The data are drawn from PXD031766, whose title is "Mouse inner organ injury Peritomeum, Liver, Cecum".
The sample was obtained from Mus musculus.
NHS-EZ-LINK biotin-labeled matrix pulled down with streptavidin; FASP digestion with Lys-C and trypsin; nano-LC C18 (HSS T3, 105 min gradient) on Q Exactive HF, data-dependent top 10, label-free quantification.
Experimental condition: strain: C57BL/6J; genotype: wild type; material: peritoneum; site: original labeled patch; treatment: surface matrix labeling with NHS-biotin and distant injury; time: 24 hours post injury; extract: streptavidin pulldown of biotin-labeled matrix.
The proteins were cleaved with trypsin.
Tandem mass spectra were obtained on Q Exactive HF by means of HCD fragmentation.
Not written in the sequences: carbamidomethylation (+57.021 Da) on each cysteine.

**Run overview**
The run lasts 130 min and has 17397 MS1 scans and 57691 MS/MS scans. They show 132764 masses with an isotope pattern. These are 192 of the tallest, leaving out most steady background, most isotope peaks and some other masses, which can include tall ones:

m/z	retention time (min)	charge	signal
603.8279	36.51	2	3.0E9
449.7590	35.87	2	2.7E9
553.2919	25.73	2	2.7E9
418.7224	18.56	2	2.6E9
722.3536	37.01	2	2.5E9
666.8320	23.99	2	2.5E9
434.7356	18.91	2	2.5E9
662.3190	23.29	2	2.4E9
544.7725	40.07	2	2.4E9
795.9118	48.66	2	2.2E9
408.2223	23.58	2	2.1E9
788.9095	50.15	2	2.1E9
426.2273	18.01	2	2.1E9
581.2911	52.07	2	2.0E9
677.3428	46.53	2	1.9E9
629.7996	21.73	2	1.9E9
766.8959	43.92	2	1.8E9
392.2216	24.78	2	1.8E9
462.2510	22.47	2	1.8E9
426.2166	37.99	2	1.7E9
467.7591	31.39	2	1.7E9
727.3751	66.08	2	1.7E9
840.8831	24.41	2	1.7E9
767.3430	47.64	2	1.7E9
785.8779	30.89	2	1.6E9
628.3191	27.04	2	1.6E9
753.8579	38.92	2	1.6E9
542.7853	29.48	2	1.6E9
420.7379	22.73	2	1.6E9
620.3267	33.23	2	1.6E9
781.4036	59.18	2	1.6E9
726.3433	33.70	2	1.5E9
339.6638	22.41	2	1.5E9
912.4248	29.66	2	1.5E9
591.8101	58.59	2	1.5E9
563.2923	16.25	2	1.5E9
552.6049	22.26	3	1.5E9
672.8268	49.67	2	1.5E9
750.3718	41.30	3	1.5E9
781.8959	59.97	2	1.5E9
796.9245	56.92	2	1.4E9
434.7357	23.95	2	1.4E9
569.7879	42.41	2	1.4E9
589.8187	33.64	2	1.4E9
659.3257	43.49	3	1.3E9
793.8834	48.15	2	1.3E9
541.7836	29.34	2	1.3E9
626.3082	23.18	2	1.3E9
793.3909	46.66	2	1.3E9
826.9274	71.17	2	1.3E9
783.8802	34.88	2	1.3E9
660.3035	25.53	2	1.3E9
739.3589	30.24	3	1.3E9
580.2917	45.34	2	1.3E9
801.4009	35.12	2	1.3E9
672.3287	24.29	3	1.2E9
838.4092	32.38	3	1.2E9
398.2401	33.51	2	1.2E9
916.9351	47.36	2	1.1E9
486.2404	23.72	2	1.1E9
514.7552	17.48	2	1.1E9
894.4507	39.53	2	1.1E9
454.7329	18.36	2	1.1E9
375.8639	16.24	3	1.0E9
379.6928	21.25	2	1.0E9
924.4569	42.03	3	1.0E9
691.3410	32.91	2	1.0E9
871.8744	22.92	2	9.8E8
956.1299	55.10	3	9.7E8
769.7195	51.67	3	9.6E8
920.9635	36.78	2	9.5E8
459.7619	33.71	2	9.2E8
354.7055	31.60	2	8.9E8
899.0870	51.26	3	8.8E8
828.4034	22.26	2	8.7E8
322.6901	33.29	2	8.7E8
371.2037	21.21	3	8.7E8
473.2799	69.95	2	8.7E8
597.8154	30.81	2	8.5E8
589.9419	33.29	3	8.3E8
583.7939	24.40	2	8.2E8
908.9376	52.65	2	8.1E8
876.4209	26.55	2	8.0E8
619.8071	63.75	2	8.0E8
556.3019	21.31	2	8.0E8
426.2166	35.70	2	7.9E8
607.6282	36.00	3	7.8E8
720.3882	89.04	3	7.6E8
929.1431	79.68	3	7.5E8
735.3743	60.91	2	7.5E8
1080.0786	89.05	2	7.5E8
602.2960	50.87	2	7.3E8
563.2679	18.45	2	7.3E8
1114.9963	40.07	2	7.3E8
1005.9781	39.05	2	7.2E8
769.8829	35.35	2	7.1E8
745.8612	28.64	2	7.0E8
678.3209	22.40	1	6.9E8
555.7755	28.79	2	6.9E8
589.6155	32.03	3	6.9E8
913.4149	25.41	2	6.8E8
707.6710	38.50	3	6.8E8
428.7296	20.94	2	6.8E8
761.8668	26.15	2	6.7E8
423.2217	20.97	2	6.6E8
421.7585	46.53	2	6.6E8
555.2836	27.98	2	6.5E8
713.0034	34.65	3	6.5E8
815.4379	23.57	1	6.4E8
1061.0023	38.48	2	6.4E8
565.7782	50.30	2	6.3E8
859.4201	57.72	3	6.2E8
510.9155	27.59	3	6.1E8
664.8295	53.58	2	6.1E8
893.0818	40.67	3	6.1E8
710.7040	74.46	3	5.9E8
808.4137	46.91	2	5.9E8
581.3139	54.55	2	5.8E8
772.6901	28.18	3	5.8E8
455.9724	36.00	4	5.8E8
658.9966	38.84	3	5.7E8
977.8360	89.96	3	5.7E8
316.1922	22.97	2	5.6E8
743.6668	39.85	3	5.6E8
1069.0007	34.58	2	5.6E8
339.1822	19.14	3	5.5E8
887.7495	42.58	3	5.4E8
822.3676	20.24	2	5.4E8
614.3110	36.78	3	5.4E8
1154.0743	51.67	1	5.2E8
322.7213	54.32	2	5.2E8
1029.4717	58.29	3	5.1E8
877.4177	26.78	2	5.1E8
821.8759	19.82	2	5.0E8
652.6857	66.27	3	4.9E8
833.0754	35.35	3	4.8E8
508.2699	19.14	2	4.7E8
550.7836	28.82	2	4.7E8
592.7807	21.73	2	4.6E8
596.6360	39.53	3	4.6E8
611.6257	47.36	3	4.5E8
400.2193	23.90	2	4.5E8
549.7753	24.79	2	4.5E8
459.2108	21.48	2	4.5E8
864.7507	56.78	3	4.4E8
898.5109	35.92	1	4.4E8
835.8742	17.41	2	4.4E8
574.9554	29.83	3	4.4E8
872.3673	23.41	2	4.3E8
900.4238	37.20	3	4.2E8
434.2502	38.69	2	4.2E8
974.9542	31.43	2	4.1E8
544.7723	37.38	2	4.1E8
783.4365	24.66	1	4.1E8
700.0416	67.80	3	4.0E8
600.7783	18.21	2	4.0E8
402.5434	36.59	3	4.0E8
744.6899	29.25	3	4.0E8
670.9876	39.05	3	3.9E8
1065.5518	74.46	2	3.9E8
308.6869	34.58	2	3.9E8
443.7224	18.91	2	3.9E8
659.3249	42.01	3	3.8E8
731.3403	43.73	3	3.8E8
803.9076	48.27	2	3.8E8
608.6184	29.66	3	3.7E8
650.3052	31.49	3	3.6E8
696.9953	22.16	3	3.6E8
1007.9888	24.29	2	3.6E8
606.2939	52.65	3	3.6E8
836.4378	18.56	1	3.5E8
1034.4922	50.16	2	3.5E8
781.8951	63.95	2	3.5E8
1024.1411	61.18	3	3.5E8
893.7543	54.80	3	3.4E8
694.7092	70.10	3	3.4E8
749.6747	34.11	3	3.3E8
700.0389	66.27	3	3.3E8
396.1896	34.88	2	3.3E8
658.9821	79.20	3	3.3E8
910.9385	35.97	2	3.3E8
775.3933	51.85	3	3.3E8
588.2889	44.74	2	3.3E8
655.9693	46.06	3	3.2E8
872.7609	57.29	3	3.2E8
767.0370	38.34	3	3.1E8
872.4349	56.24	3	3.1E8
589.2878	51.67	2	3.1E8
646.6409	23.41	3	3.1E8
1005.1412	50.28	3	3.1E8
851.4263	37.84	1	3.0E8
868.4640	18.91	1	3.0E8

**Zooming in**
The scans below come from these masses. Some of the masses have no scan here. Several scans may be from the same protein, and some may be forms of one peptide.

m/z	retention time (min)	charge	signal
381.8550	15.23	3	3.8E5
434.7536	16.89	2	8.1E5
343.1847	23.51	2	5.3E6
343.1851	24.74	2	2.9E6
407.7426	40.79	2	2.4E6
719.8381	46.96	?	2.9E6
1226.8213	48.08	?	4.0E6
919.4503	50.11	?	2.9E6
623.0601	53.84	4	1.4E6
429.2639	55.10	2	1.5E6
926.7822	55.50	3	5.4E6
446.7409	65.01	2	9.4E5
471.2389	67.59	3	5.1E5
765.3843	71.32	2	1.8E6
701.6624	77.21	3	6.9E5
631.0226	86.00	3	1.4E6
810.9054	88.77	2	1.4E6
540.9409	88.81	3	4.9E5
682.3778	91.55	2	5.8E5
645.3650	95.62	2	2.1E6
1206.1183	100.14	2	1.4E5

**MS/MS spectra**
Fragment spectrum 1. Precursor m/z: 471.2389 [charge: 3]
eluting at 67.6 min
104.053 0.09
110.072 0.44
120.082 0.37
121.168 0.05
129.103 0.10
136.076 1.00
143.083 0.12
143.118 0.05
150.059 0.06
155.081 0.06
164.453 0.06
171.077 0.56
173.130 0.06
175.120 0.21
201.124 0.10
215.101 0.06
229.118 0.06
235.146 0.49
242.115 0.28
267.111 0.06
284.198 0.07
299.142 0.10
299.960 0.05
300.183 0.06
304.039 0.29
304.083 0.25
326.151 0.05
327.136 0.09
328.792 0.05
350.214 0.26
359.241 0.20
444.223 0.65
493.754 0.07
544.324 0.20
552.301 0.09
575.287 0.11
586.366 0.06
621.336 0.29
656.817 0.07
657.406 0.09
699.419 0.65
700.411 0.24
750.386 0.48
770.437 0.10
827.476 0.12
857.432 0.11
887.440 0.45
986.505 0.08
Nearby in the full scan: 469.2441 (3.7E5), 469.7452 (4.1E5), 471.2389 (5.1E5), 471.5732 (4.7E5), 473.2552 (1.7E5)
Likeliest peptide: VYYVHEFDALR
P(correct): 0.99
Source protein: Collagen alpha-6(VI) chain (Col6a6, Q8C6K9)
Peaks accounted for: 110.072: imm(H), 120.082: imm(F), 136.076: imm(Y), 175.120: y1, 235.146: a2, 267.111: internal HE, 299.142: internal YY-CO, 327.136: internal YY, 359.241: y3, 444.223: y7^2+, 493.754: y8^2+, 575.287: y9^2+, 621.336: y5, 656.817: y10^2+, 750.386: y6, 887.440: y7, 986.505: y8

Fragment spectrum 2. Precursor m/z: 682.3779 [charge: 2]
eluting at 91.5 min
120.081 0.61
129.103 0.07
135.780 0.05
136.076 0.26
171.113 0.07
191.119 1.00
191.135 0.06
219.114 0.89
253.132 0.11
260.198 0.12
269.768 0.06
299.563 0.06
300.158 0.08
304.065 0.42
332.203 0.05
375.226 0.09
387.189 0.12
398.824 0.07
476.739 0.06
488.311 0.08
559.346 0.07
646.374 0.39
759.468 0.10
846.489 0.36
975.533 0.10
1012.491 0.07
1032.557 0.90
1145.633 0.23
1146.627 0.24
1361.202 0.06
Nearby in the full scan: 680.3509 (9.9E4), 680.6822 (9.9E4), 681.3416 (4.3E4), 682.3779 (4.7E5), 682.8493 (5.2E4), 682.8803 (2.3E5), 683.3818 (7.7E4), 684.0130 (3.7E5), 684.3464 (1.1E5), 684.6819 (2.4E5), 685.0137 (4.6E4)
Likeliest peptide: AFLGESISALDIK
P(correct): 0.99
Source protein: Collagen alpha-6(VI) chain (Col6a6, Q8C6K9)
Peaks accounted for: 120.081: imm(F), 129.103: y1-H2O, 171.113: internal LG, 191.119: a2, 219.114: b2, 260.198: y2, 300.158: internal LGE, 332.203: b3, 375.226: y3, 387.189: internal LGES, 488.311: y4, 559.346: y5, 646.374: y6, 759.468: y7, 846.489: y8, 975.533: y9, 1032.557: y10, 1145.633: y11, 1146.627: y11 13C

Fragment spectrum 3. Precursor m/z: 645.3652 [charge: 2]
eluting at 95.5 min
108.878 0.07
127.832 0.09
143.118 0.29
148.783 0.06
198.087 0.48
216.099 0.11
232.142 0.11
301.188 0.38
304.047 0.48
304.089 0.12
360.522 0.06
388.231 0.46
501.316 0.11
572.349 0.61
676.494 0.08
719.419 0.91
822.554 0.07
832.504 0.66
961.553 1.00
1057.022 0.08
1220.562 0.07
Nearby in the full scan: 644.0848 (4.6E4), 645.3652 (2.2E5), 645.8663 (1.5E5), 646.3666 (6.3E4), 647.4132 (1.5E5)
Likeliest peptide: ASGIELFAIGVGR
P(correct): 0.99
Source protein: Matrilin-1 (Matn1, P51942)
Peaks accounted for: 198.087: b3-H2O, 216.099: b3, 232.142: y2, 388.231: y4, 501.316: y5, 572.349: y6, 719.419: y7, 832.504: y8, 961.553: y9

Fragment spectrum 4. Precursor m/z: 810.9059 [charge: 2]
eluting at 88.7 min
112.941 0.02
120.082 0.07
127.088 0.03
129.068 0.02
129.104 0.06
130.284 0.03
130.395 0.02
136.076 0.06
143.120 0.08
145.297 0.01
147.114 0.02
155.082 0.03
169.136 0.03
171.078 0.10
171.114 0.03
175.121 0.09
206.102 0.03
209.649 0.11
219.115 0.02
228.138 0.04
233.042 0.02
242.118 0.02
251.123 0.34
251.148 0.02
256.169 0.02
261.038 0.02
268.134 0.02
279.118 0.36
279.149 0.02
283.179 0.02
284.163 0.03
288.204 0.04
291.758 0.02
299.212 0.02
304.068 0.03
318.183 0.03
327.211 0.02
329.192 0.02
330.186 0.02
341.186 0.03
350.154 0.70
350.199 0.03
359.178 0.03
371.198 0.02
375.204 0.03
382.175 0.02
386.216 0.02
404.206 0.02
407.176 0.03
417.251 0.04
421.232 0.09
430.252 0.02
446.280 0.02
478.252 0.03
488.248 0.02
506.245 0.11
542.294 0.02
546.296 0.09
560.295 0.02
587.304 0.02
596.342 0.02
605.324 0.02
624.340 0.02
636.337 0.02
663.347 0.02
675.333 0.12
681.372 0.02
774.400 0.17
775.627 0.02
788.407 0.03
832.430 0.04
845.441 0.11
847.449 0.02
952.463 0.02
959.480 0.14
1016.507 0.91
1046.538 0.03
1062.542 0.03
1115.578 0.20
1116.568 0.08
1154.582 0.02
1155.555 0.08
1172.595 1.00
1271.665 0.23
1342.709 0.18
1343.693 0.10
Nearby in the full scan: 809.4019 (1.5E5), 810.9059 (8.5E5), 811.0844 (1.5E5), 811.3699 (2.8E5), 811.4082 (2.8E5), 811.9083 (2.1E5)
Likeliest peptide: MFAVGVGNAVEEELR
P(correct): 0.99
Source protein: Matrilin-1 (Matn1, P51942)
Peaks accounted for: 120.082: imm(F), 143.120: internal AV-CO, 171.114: internal AV, 175.121: y1, 219.115: internal FA, 228.138: internal AVG, 251.123: a2, 256.169: internal VGV, 279.118: b2, 288.204: y2, 318.183: internal FAV, 350.154: b3, 375.204: internal FAVG, 417.251: y3, 478.252: a5, 506.245: b5, 546.296: y4, 587.304: b6-H2O, 605.324: b6, 636.337: y12^2+, 663.347: y13-NH3^2+, 675.333: y5, 774.400: y6, 845.441: y7, 959.480: y8, 1016.507: y9, 1115.578: y10, 1154.582: y11-H2O, 1155.555: y11-NH3, 1172.595: y11, 1271.665: y12, 1342.709: y13

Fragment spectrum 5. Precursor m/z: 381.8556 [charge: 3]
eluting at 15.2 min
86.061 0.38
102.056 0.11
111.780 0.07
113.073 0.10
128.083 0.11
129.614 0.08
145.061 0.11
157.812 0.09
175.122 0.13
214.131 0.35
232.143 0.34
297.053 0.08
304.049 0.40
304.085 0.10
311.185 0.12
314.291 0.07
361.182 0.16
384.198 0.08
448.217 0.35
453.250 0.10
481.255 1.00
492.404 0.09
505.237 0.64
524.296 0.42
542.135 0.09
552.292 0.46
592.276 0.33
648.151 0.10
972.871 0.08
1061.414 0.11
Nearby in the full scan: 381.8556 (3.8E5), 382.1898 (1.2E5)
Likeliest peptide: RGPP(ox)GASGSEGR
P(correct): 0.70
Source protein: Collagen alpha-1(XI) chain (Col11a1, Q61245), if the peptide is right
Peaks accounted for: 102.056: imm(E), 145.061: internal SG, 175.122: y1, 214.131: b2, 232.143: y2, 311.185: b3, 361.182: y3, 448.217: y4, 481.255: b5, 505.237: y5, 524.296: a6, 552.292: b6, 592.276: y6

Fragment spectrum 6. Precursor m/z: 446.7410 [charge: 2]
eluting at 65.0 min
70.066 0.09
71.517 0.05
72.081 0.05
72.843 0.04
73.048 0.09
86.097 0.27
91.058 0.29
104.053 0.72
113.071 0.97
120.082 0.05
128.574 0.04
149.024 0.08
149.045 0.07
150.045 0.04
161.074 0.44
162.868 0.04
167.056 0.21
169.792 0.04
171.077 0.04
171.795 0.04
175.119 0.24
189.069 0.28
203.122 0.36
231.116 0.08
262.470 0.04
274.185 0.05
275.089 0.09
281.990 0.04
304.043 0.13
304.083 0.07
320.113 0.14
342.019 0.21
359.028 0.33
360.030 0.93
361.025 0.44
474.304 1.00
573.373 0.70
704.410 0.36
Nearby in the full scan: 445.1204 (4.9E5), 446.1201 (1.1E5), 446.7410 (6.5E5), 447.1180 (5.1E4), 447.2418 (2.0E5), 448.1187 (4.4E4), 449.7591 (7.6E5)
Likeliest peptide: GMMVSLVR
P(correct): 0.98
Source protein: Collagen alpha-6(VI) chain (Col6a6, Q8C6K9)
Peaks accounted for: 72.081: imm(V), 86.097: imm(L/I), 104.053: imm(M), 161.074: a2, 175.119: y1, 189.069: b2, 203.122: internal MV-CO, 231.116: internal MV, 274.185: y2, 320.113: b3, 474.304: y4, 573.373: y5, 704.410: y6

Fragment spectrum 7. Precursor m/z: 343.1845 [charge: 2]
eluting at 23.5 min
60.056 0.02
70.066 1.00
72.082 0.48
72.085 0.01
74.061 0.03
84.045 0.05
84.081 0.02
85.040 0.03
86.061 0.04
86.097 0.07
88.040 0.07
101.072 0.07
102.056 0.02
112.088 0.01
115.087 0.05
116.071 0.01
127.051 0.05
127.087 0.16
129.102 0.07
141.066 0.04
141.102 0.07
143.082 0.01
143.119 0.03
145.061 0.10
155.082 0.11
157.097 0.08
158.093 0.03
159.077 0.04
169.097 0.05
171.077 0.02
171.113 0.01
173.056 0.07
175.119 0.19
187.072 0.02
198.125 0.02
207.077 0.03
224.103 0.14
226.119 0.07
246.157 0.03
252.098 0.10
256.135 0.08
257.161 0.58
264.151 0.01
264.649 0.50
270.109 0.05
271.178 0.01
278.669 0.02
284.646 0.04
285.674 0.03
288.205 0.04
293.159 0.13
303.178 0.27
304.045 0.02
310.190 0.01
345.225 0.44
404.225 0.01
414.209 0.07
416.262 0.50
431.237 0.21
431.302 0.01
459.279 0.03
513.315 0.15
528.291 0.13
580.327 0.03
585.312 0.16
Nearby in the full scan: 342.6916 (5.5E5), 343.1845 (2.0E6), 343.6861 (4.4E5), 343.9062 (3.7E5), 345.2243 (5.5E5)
Likeliest peptide: DGPAGIR
P(correct): 0.50
Lower-ranked matches: DGPAGLR (0.50)
Mass alone cannot separate the I and L versions.
Source protein: Collagen alpha-1(XI) chain (Col11a1, Q61245) (or a close relative)
Peaks accounted for under the best match: 70.066: imm(P), 86.097: imm(L/I), 88.040: a1, 112.088: imm(R-NH3), 127.087: internal GP-CO, 141.102: internal PA-CO, 143.119: internal GI-CO, 145.061: a2, 155.082: internal GP, 158.093: y1-NH3, 169.097: internal PA, 171.113: internal GI, 173.056: b2, 175.119: y1, 226.119: internal GPA, 252.098: b3-H2O, 257.161: y5^2+, 270.109: b3, 271.178: y2-NH3, 285.674: y6^2+, 288.205: y2, 345.225: y3, 416.262: y4, 513.315: y5

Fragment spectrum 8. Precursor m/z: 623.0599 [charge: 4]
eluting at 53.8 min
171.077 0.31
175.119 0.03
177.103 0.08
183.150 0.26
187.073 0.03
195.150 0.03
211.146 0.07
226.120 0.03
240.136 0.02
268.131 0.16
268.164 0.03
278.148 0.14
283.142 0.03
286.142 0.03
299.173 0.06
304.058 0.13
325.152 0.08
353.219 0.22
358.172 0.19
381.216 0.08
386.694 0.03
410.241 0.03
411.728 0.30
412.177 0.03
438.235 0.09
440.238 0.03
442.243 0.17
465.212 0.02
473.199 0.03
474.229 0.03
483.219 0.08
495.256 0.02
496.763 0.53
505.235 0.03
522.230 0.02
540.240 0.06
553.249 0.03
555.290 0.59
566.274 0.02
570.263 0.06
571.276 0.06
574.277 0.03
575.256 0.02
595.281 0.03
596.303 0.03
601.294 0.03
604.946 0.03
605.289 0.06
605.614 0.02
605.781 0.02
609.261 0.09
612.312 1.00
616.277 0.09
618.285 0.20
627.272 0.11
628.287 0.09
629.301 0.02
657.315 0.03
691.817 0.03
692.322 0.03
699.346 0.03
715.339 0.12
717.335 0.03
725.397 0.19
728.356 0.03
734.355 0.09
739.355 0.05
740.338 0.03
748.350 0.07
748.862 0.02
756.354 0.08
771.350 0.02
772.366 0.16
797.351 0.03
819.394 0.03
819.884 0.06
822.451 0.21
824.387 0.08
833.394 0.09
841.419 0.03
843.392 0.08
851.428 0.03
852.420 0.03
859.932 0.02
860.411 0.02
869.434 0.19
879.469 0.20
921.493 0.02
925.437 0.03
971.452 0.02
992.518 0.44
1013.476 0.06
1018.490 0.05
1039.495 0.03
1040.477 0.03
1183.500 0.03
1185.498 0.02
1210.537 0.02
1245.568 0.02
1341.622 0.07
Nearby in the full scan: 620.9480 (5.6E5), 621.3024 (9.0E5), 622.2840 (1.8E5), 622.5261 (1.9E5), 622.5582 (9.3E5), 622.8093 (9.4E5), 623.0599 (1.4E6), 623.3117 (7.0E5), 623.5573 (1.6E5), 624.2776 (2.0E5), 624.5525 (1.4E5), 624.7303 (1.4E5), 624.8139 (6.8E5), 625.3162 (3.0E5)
Likeliest peptide: GARGPTGKPGP(ox)KGTSGGDGPP(ox)GPP(ox)GER
P(correct): 0.20
Lower-ranked matches: GARGPTGKPGP(ox)KGTSGGDGP(ox)P(ox)GPPGER (0.10); GARGPTGKPGPKGTSGGDGP(ox)P(ox)GPP(ox)GER (0.05)
Positional isomers that this scan does not fully resolve.
Source protein: Collagen alpha-1(XI) chain (Col11a1, Q61245), if the peptide is right
Peaks accounted for under the best match: 175.119: y1, 286.142: y5^2+, 411.728: b9^2+, 440.238: b10^2+, 474.229: y4, 496.763: b11^2+, 571.276: y5, 725.397: b8, 740.338: y16-H2O^2+, 772.366: b26^3+, 797.351: y17-NH3^2+, 822.451: b9, 879.469: b10, 992.518: b11

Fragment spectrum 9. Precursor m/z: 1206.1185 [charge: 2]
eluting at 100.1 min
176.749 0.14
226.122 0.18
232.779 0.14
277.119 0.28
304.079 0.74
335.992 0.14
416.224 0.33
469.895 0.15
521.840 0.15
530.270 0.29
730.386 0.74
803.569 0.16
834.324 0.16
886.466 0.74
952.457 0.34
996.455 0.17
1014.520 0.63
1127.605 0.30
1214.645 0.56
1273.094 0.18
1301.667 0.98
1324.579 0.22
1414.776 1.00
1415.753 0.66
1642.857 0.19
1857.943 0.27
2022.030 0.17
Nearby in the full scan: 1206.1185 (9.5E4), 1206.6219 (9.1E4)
Likeliest peptide: FEIYSENILSSLQGVTVNGPSR selected as M+1
P(correct): 0.99
Source protein: Collagen alpha-6(VI) chain (Col6a6, Q8C6K9)
Peaks accounted for: 277.119: b2, 416.224: y4, 530.270: y5, 730.386: y7, 886.466: y9, 996.455: b8, 1014.520: y10, 1127.605: y11, 1214.645: y12, 1301.667: y13, 1414.776: y14, 1857.943: y18

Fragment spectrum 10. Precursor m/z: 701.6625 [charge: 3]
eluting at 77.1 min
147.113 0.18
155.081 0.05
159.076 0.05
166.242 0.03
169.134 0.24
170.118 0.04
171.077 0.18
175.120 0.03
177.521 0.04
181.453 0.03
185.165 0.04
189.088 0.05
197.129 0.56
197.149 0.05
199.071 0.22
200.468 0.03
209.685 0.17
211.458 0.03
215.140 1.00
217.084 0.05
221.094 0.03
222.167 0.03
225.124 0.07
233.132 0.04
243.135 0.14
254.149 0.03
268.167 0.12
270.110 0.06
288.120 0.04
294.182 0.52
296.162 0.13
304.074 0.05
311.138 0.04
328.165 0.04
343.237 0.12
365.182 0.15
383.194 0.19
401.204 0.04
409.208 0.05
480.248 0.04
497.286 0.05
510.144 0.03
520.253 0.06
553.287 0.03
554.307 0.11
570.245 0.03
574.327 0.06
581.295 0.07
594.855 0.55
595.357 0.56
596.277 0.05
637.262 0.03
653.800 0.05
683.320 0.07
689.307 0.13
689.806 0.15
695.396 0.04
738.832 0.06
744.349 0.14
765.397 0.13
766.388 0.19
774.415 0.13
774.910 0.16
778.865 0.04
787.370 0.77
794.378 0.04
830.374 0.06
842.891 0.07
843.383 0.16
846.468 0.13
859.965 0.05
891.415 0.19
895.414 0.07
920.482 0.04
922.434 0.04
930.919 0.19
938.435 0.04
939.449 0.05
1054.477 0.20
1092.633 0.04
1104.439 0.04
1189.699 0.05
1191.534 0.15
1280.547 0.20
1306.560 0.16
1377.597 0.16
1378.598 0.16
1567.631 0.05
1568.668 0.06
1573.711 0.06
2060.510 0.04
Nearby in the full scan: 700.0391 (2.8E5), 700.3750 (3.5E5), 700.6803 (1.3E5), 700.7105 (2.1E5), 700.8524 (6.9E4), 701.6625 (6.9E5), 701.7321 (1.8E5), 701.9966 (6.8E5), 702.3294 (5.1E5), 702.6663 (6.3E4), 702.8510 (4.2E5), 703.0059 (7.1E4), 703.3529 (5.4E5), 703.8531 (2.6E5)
Likeliest peptide: EIASEPVADHYFYTADFK
P(correct): 0.99
Source protein: Matrilin-1 (Matn1, P51942)
Peaks accounted for: 147.113: y1, 159.076: internal AS, 169.134: internal PV-CO, 189.088: internal SE-CO, 197.129: internal PV, 199.071: internal SE-H2O, 215.140: a2, 217.084: internal SE, 225.124: b2-H2O, 243.135: b2, 268.167: internal PVA, 270.110: internal ASE-H2O, 288.120: internal ASE, 294.182: y2, 296.162: b3-H2O, 311.138: internal YF, 383.194: b4-H2O, 401.204: b4, 409.208: y3, 480.248: y4, 520.253: internal PVADH, 581.295: y5, 596.277: y9^2+, 653.800: y10^2+, 683.320: internal PVADHY, 689.307: y11^2+, 689.806: y11^2+ 13C, 738.832: y12^2+, 744.349: y6, 778.865: y13-NH3^2+, 787.370: y13^2+, 842.891: y14-H2O^2+, 843.383: y14-NH3^2+, 891.415: y7, 895.414: y15^2+, 930.919: y16^2+, 1054.477: y8, 1191.534: y9, 1306.560: y10, 1377.597: y11, 1378.598: y11 13C, 1573.711: y13

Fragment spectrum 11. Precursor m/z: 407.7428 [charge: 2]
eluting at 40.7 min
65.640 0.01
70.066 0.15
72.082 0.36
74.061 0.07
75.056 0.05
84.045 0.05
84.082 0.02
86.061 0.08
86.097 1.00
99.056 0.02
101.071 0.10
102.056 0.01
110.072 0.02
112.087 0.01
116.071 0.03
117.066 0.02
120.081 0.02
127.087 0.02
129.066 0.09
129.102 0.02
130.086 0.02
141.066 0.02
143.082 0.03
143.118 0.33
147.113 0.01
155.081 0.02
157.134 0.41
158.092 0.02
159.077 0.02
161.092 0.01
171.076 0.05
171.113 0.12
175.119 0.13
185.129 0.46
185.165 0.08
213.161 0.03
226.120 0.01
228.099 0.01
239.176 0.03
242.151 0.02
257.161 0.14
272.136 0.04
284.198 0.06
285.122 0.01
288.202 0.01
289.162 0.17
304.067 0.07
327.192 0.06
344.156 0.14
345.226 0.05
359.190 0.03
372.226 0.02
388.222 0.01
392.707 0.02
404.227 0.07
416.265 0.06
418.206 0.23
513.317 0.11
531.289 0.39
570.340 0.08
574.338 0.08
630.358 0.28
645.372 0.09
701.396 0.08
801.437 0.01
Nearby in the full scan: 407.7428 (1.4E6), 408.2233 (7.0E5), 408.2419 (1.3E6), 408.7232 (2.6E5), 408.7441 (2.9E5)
Likeliest peptide: LAVLENR
P(correct): 0.99
Source protein: Matrilin-1 (Matn1, P51942)
Peaks accounted for: 72.082: imm(V), 84.045: imm(E-H2O), 86.097: imm(L/I), 102.056: imm(E), 112.087: imm(R-NH3), 143.118: internal AV-CO, 157.134: a2, 158.092: y1-NH3, 171.113: internal AV, 175.119: y1, 185.129: b2, 185.165: internal VL-CO, 213.161: internal VL, 272.136: y2-NH3, 284.198: b3, 289.162: y2, 418.206: y3, 531.289: y4, 630.358: y5, 701.396: y6

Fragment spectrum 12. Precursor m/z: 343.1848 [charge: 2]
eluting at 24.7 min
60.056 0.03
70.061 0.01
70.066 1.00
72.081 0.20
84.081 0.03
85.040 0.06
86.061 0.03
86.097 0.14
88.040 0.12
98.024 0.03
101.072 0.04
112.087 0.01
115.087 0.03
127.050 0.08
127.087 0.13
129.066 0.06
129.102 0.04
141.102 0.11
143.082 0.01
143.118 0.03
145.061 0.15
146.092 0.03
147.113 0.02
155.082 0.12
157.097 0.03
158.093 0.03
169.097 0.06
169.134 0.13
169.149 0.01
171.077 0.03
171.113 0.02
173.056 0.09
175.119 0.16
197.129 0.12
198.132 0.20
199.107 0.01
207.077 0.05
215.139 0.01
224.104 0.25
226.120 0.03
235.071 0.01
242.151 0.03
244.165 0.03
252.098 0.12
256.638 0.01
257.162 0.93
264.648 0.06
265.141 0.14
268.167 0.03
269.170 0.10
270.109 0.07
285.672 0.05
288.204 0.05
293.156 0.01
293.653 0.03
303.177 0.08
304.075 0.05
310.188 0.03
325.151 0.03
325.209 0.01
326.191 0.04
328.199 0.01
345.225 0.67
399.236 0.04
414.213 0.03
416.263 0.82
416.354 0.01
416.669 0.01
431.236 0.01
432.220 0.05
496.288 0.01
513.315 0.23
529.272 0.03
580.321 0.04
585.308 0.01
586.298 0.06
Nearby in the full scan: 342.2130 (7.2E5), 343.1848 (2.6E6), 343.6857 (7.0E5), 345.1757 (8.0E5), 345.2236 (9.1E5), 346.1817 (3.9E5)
Likeliest peptide: DGPAGIR
P(correct): 0.50
Lower-ranked matches: DGPAGLR (0.50)
Mass alone cannot separate the I and L versions.
Source protein: Collagen alpha-1(XI) chain (Col11a1, Q61245) (or a close relative)
Peaks accounted for under the best match: 70.066: imm(P), 86.097: imm(L/I), 88.040: a1, 101.072: internal AG-CO, 112.087: imm(R-NH3), 127.087: internal GP-CO, 129.066: internal AG, 141.102: internal PA-CO, 143.118: internal GI-CO, 145.061: a2, 155.082: internal GP, 158.093: y1-NH3, 169.097: internal PA, 171.113: internal GI, 173.056: b2, 175.119: y1, 226.120: internal GPA, 242.151: internal AGI, 252.098: b3-H2O, 257.162: y5^2+, 270.109: b3, 285.672: y6^2+, 288.204: y2, 328.199: y3-NH3, 345.225: y3, 399.236: y4-NH3, 416.263: y4, 496.288: y5-NH3, 513.315: y5

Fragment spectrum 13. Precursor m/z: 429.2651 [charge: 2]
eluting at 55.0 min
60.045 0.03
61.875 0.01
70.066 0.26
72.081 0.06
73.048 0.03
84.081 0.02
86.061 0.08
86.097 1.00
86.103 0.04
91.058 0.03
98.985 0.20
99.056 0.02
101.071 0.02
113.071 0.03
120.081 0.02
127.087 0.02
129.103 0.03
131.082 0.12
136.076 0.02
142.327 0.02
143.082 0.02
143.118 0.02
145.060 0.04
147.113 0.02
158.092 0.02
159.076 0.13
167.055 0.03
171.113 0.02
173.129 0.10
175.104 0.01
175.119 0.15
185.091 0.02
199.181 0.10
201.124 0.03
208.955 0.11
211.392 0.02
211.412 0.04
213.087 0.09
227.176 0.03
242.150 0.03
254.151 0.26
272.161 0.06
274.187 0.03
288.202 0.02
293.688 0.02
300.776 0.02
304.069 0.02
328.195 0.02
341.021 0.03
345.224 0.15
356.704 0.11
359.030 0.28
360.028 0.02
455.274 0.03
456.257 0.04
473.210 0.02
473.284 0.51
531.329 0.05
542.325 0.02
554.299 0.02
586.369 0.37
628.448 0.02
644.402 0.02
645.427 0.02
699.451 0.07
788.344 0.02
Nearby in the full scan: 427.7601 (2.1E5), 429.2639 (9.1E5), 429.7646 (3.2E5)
Likeliest peptide: ASLLQAVR
P(correct): 0.99
Source protein: Matrilin-1 (Matn1, P51942)
Peaks accounted for: 60.045: imm(S), 72.081: imm(V), 86.097: imm(L/I), 101.071: imm(Q), 131.082: a2, 143.118: internal AV-CO, 158.092: y1-NH3, 159.076: b2, 171.113: internal AV, 173.129: internal SL-CO, 175.119: y1, 199.181: internal LL-CO, 201.124: internal SL, 227.176: internal LL, 242.150: internal LQ, 254.151: b3-H2O, 272.161: b3, 274.187: y2, 293.688: y5^2+, 328.195: y3-NH3, 345.224: y3, 455.274: y4-H2O, 456.257: y4-NH3, 473.284: y4, 586.369: y5, 699.451: y6

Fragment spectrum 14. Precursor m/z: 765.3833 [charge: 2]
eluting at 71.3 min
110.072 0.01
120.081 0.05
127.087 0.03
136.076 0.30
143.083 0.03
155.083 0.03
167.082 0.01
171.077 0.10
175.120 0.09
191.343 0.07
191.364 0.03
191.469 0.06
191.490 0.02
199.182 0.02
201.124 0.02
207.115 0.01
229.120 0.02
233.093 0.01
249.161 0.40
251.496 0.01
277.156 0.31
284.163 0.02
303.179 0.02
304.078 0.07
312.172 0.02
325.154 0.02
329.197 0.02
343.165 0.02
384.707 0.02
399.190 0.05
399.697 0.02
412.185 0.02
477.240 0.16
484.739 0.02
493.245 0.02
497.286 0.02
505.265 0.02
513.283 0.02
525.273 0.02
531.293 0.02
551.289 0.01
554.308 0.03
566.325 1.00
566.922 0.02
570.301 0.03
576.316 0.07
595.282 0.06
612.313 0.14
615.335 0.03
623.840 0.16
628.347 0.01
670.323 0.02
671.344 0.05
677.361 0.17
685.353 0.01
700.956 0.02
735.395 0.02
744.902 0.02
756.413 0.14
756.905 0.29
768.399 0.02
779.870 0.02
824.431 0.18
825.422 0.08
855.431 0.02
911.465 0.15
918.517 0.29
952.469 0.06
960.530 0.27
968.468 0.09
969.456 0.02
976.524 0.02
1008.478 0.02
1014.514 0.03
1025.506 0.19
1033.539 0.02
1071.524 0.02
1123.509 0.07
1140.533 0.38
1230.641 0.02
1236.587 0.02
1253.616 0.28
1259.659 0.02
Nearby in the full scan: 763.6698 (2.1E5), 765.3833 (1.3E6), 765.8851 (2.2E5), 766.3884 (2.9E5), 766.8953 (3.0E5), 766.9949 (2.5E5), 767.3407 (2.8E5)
Likeliest peptide: YLIDNSFTVSSGAR
P(correct): 0.99
Source protein: Matrilin-1 (Matn1, P51942)
Peaks accounted for: 120.081: imm(F), 136.076: imm(Y), 175.120: y1, 201.124: internal TV, 229.120: internal ID, 249.161: a2, 277.156: b2, 303.179: y3, 343.165: internal IDN, 477.240: y5, 505.265: b4, 576.316: y6, 677.361: y7, 824.431: y8, 911.465: y9, 1008.478: y10-NH3, 1025.506: y10, 1140.533: y11, 1236.587: y12-NH3, 1253.616: y12

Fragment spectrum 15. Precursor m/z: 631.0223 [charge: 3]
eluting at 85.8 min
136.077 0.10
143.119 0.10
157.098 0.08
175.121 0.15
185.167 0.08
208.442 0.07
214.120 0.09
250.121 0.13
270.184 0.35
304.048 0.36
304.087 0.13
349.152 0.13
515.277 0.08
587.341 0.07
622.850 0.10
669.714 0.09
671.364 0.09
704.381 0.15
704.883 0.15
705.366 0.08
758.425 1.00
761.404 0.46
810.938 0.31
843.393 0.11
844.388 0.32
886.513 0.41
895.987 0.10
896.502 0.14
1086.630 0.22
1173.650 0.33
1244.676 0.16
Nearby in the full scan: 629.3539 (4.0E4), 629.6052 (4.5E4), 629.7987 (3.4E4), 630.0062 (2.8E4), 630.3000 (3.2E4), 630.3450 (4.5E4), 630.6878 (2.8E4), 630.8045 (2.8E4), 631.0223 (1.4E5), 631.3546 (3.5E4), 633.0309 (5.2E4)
Likeliest peptide: VGLVNYASTVKPEFPLR selected as M+1
P(correct): 0.99
Source protein: Matrilin-1 (Matn1, P51942)
Peaks accounted for: 136.077: imm(Y), 157.098: b2, 175.121: y1, 214.120: internal VN, 270.184: b3, 349.152: internal NYA, 587.341: y10^2+, 622.850: y11^2+, 671.364: b13-NH3^2+, 704.381: y12^2+, 704.883: y12^2+ 13C, 758.425: y6, 761.404: y13^2+, 810.938: y14^2+, 886.513: y7, 895.987: y16^2+, 1086.630: y9, 1173.650: y10, 1244.676: y11

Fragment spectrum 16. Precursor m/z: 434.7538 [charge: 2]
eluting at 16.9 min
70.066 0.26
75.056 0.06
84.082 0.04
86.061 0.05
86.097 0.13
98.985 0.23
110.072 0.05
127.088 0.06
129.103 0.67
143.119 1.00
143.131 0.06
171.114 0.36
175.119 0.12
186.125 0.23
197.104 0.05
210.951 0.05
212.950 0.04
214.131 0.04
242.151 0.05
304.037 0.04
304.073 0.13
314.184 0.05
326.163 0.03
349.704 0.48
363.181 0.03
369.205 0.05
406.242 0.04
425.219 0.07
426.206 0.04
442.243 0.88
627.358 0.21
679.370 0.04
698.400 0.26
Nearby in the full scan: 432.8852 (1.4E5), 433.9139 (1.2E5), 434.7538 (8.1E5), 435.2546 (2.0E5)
Likeliest peptide: GIAGKP(ox)GPR
P(correct): 0.70
Source protein: Collagen alpha-1(XI) chain (Col11a1, Q61245), if the peptide is right
Peaks accounted for: 70.066: imm(P), 84.082: imm(K-NH3), 86.097: imm(L/I), 143.119: a2, 171.114: b2, 175.119: y1, 186.125: internal GK, 242.151: b3, 314.184: y6^2+, 349.704: y7^2+, 406.242: y8^2+, 425.219: y4-NH3, 442.243: y4, 627.358: y6, 698.400: y7

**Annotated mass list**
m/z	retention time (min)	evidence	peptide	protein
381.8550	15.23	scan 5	RGPP(ox)GASGSEGR (uncertain)	Col11a1, if the peptide is right
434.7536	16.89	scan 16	GIAGKP(ox)GPR (uncertain)	Col11a1, if the peptide is right
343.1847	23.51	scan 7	DGPAGIR (I or L uncertain)	Col11a1 (or a close relative)
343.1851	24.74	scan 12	DGPAGIR (I or L uncertain)	Col11a1 (or a close relative)
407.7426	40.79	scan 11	LAVLENR	Matn1
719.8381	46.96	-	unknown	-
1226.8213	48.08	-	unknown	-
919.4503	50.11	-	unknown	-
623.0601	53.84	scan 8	GARGPTGKPGP(ox)KGTSGGDGPP(ox)GPP(ox)GER (only a guess)	Col11a1, if the peptide is right
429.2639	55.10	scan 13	ASLLQAVR	Matn1
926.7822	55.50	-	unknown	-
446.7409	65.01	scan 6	GMMVSLVR	Col6a6
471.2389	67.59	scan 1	VYYVHEFDALR	Col6a6
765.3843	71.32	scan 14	YLIDNSFTVSSGAR	Matn1
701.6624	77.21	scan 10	EIASEPVADHYFYTADFK	Matn1
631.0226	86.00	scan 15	VGLVNYASTVKPEFPLR selected as M+1	Matn1
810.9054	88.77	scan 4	MFAVGVGNAVEEELR	Matn1
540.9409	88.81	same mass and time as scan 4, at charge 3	MFAVGVGNAVEEELR	Matn1
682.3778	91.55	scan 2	AFLGESISALDIK	Col6a6
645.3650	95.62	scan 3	ASGIELFAIGVGR	Matn1
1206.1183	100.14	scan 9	FEIYSENILSSLQGVTVNGPSR selected as M+1	Col6a6

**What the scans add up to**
- Scans 1, 2, 6 and 9: 4 peptides of Collagen alpha-6(VI) chain (Col6a6, Q8C6K9). These scans cover residues 249-261, 589-599, 1253-1274 and 1777-1784 of its 2265 residues.
- Scans 3, 4, 10, 11, 13, 14 and 15: 7 peptides of Matrilin-1 (Matn1, P51942). These scans cover residues 84-100, 106-113, 174-186, 364-377, 410-442 and 492-498 of its 500 residues.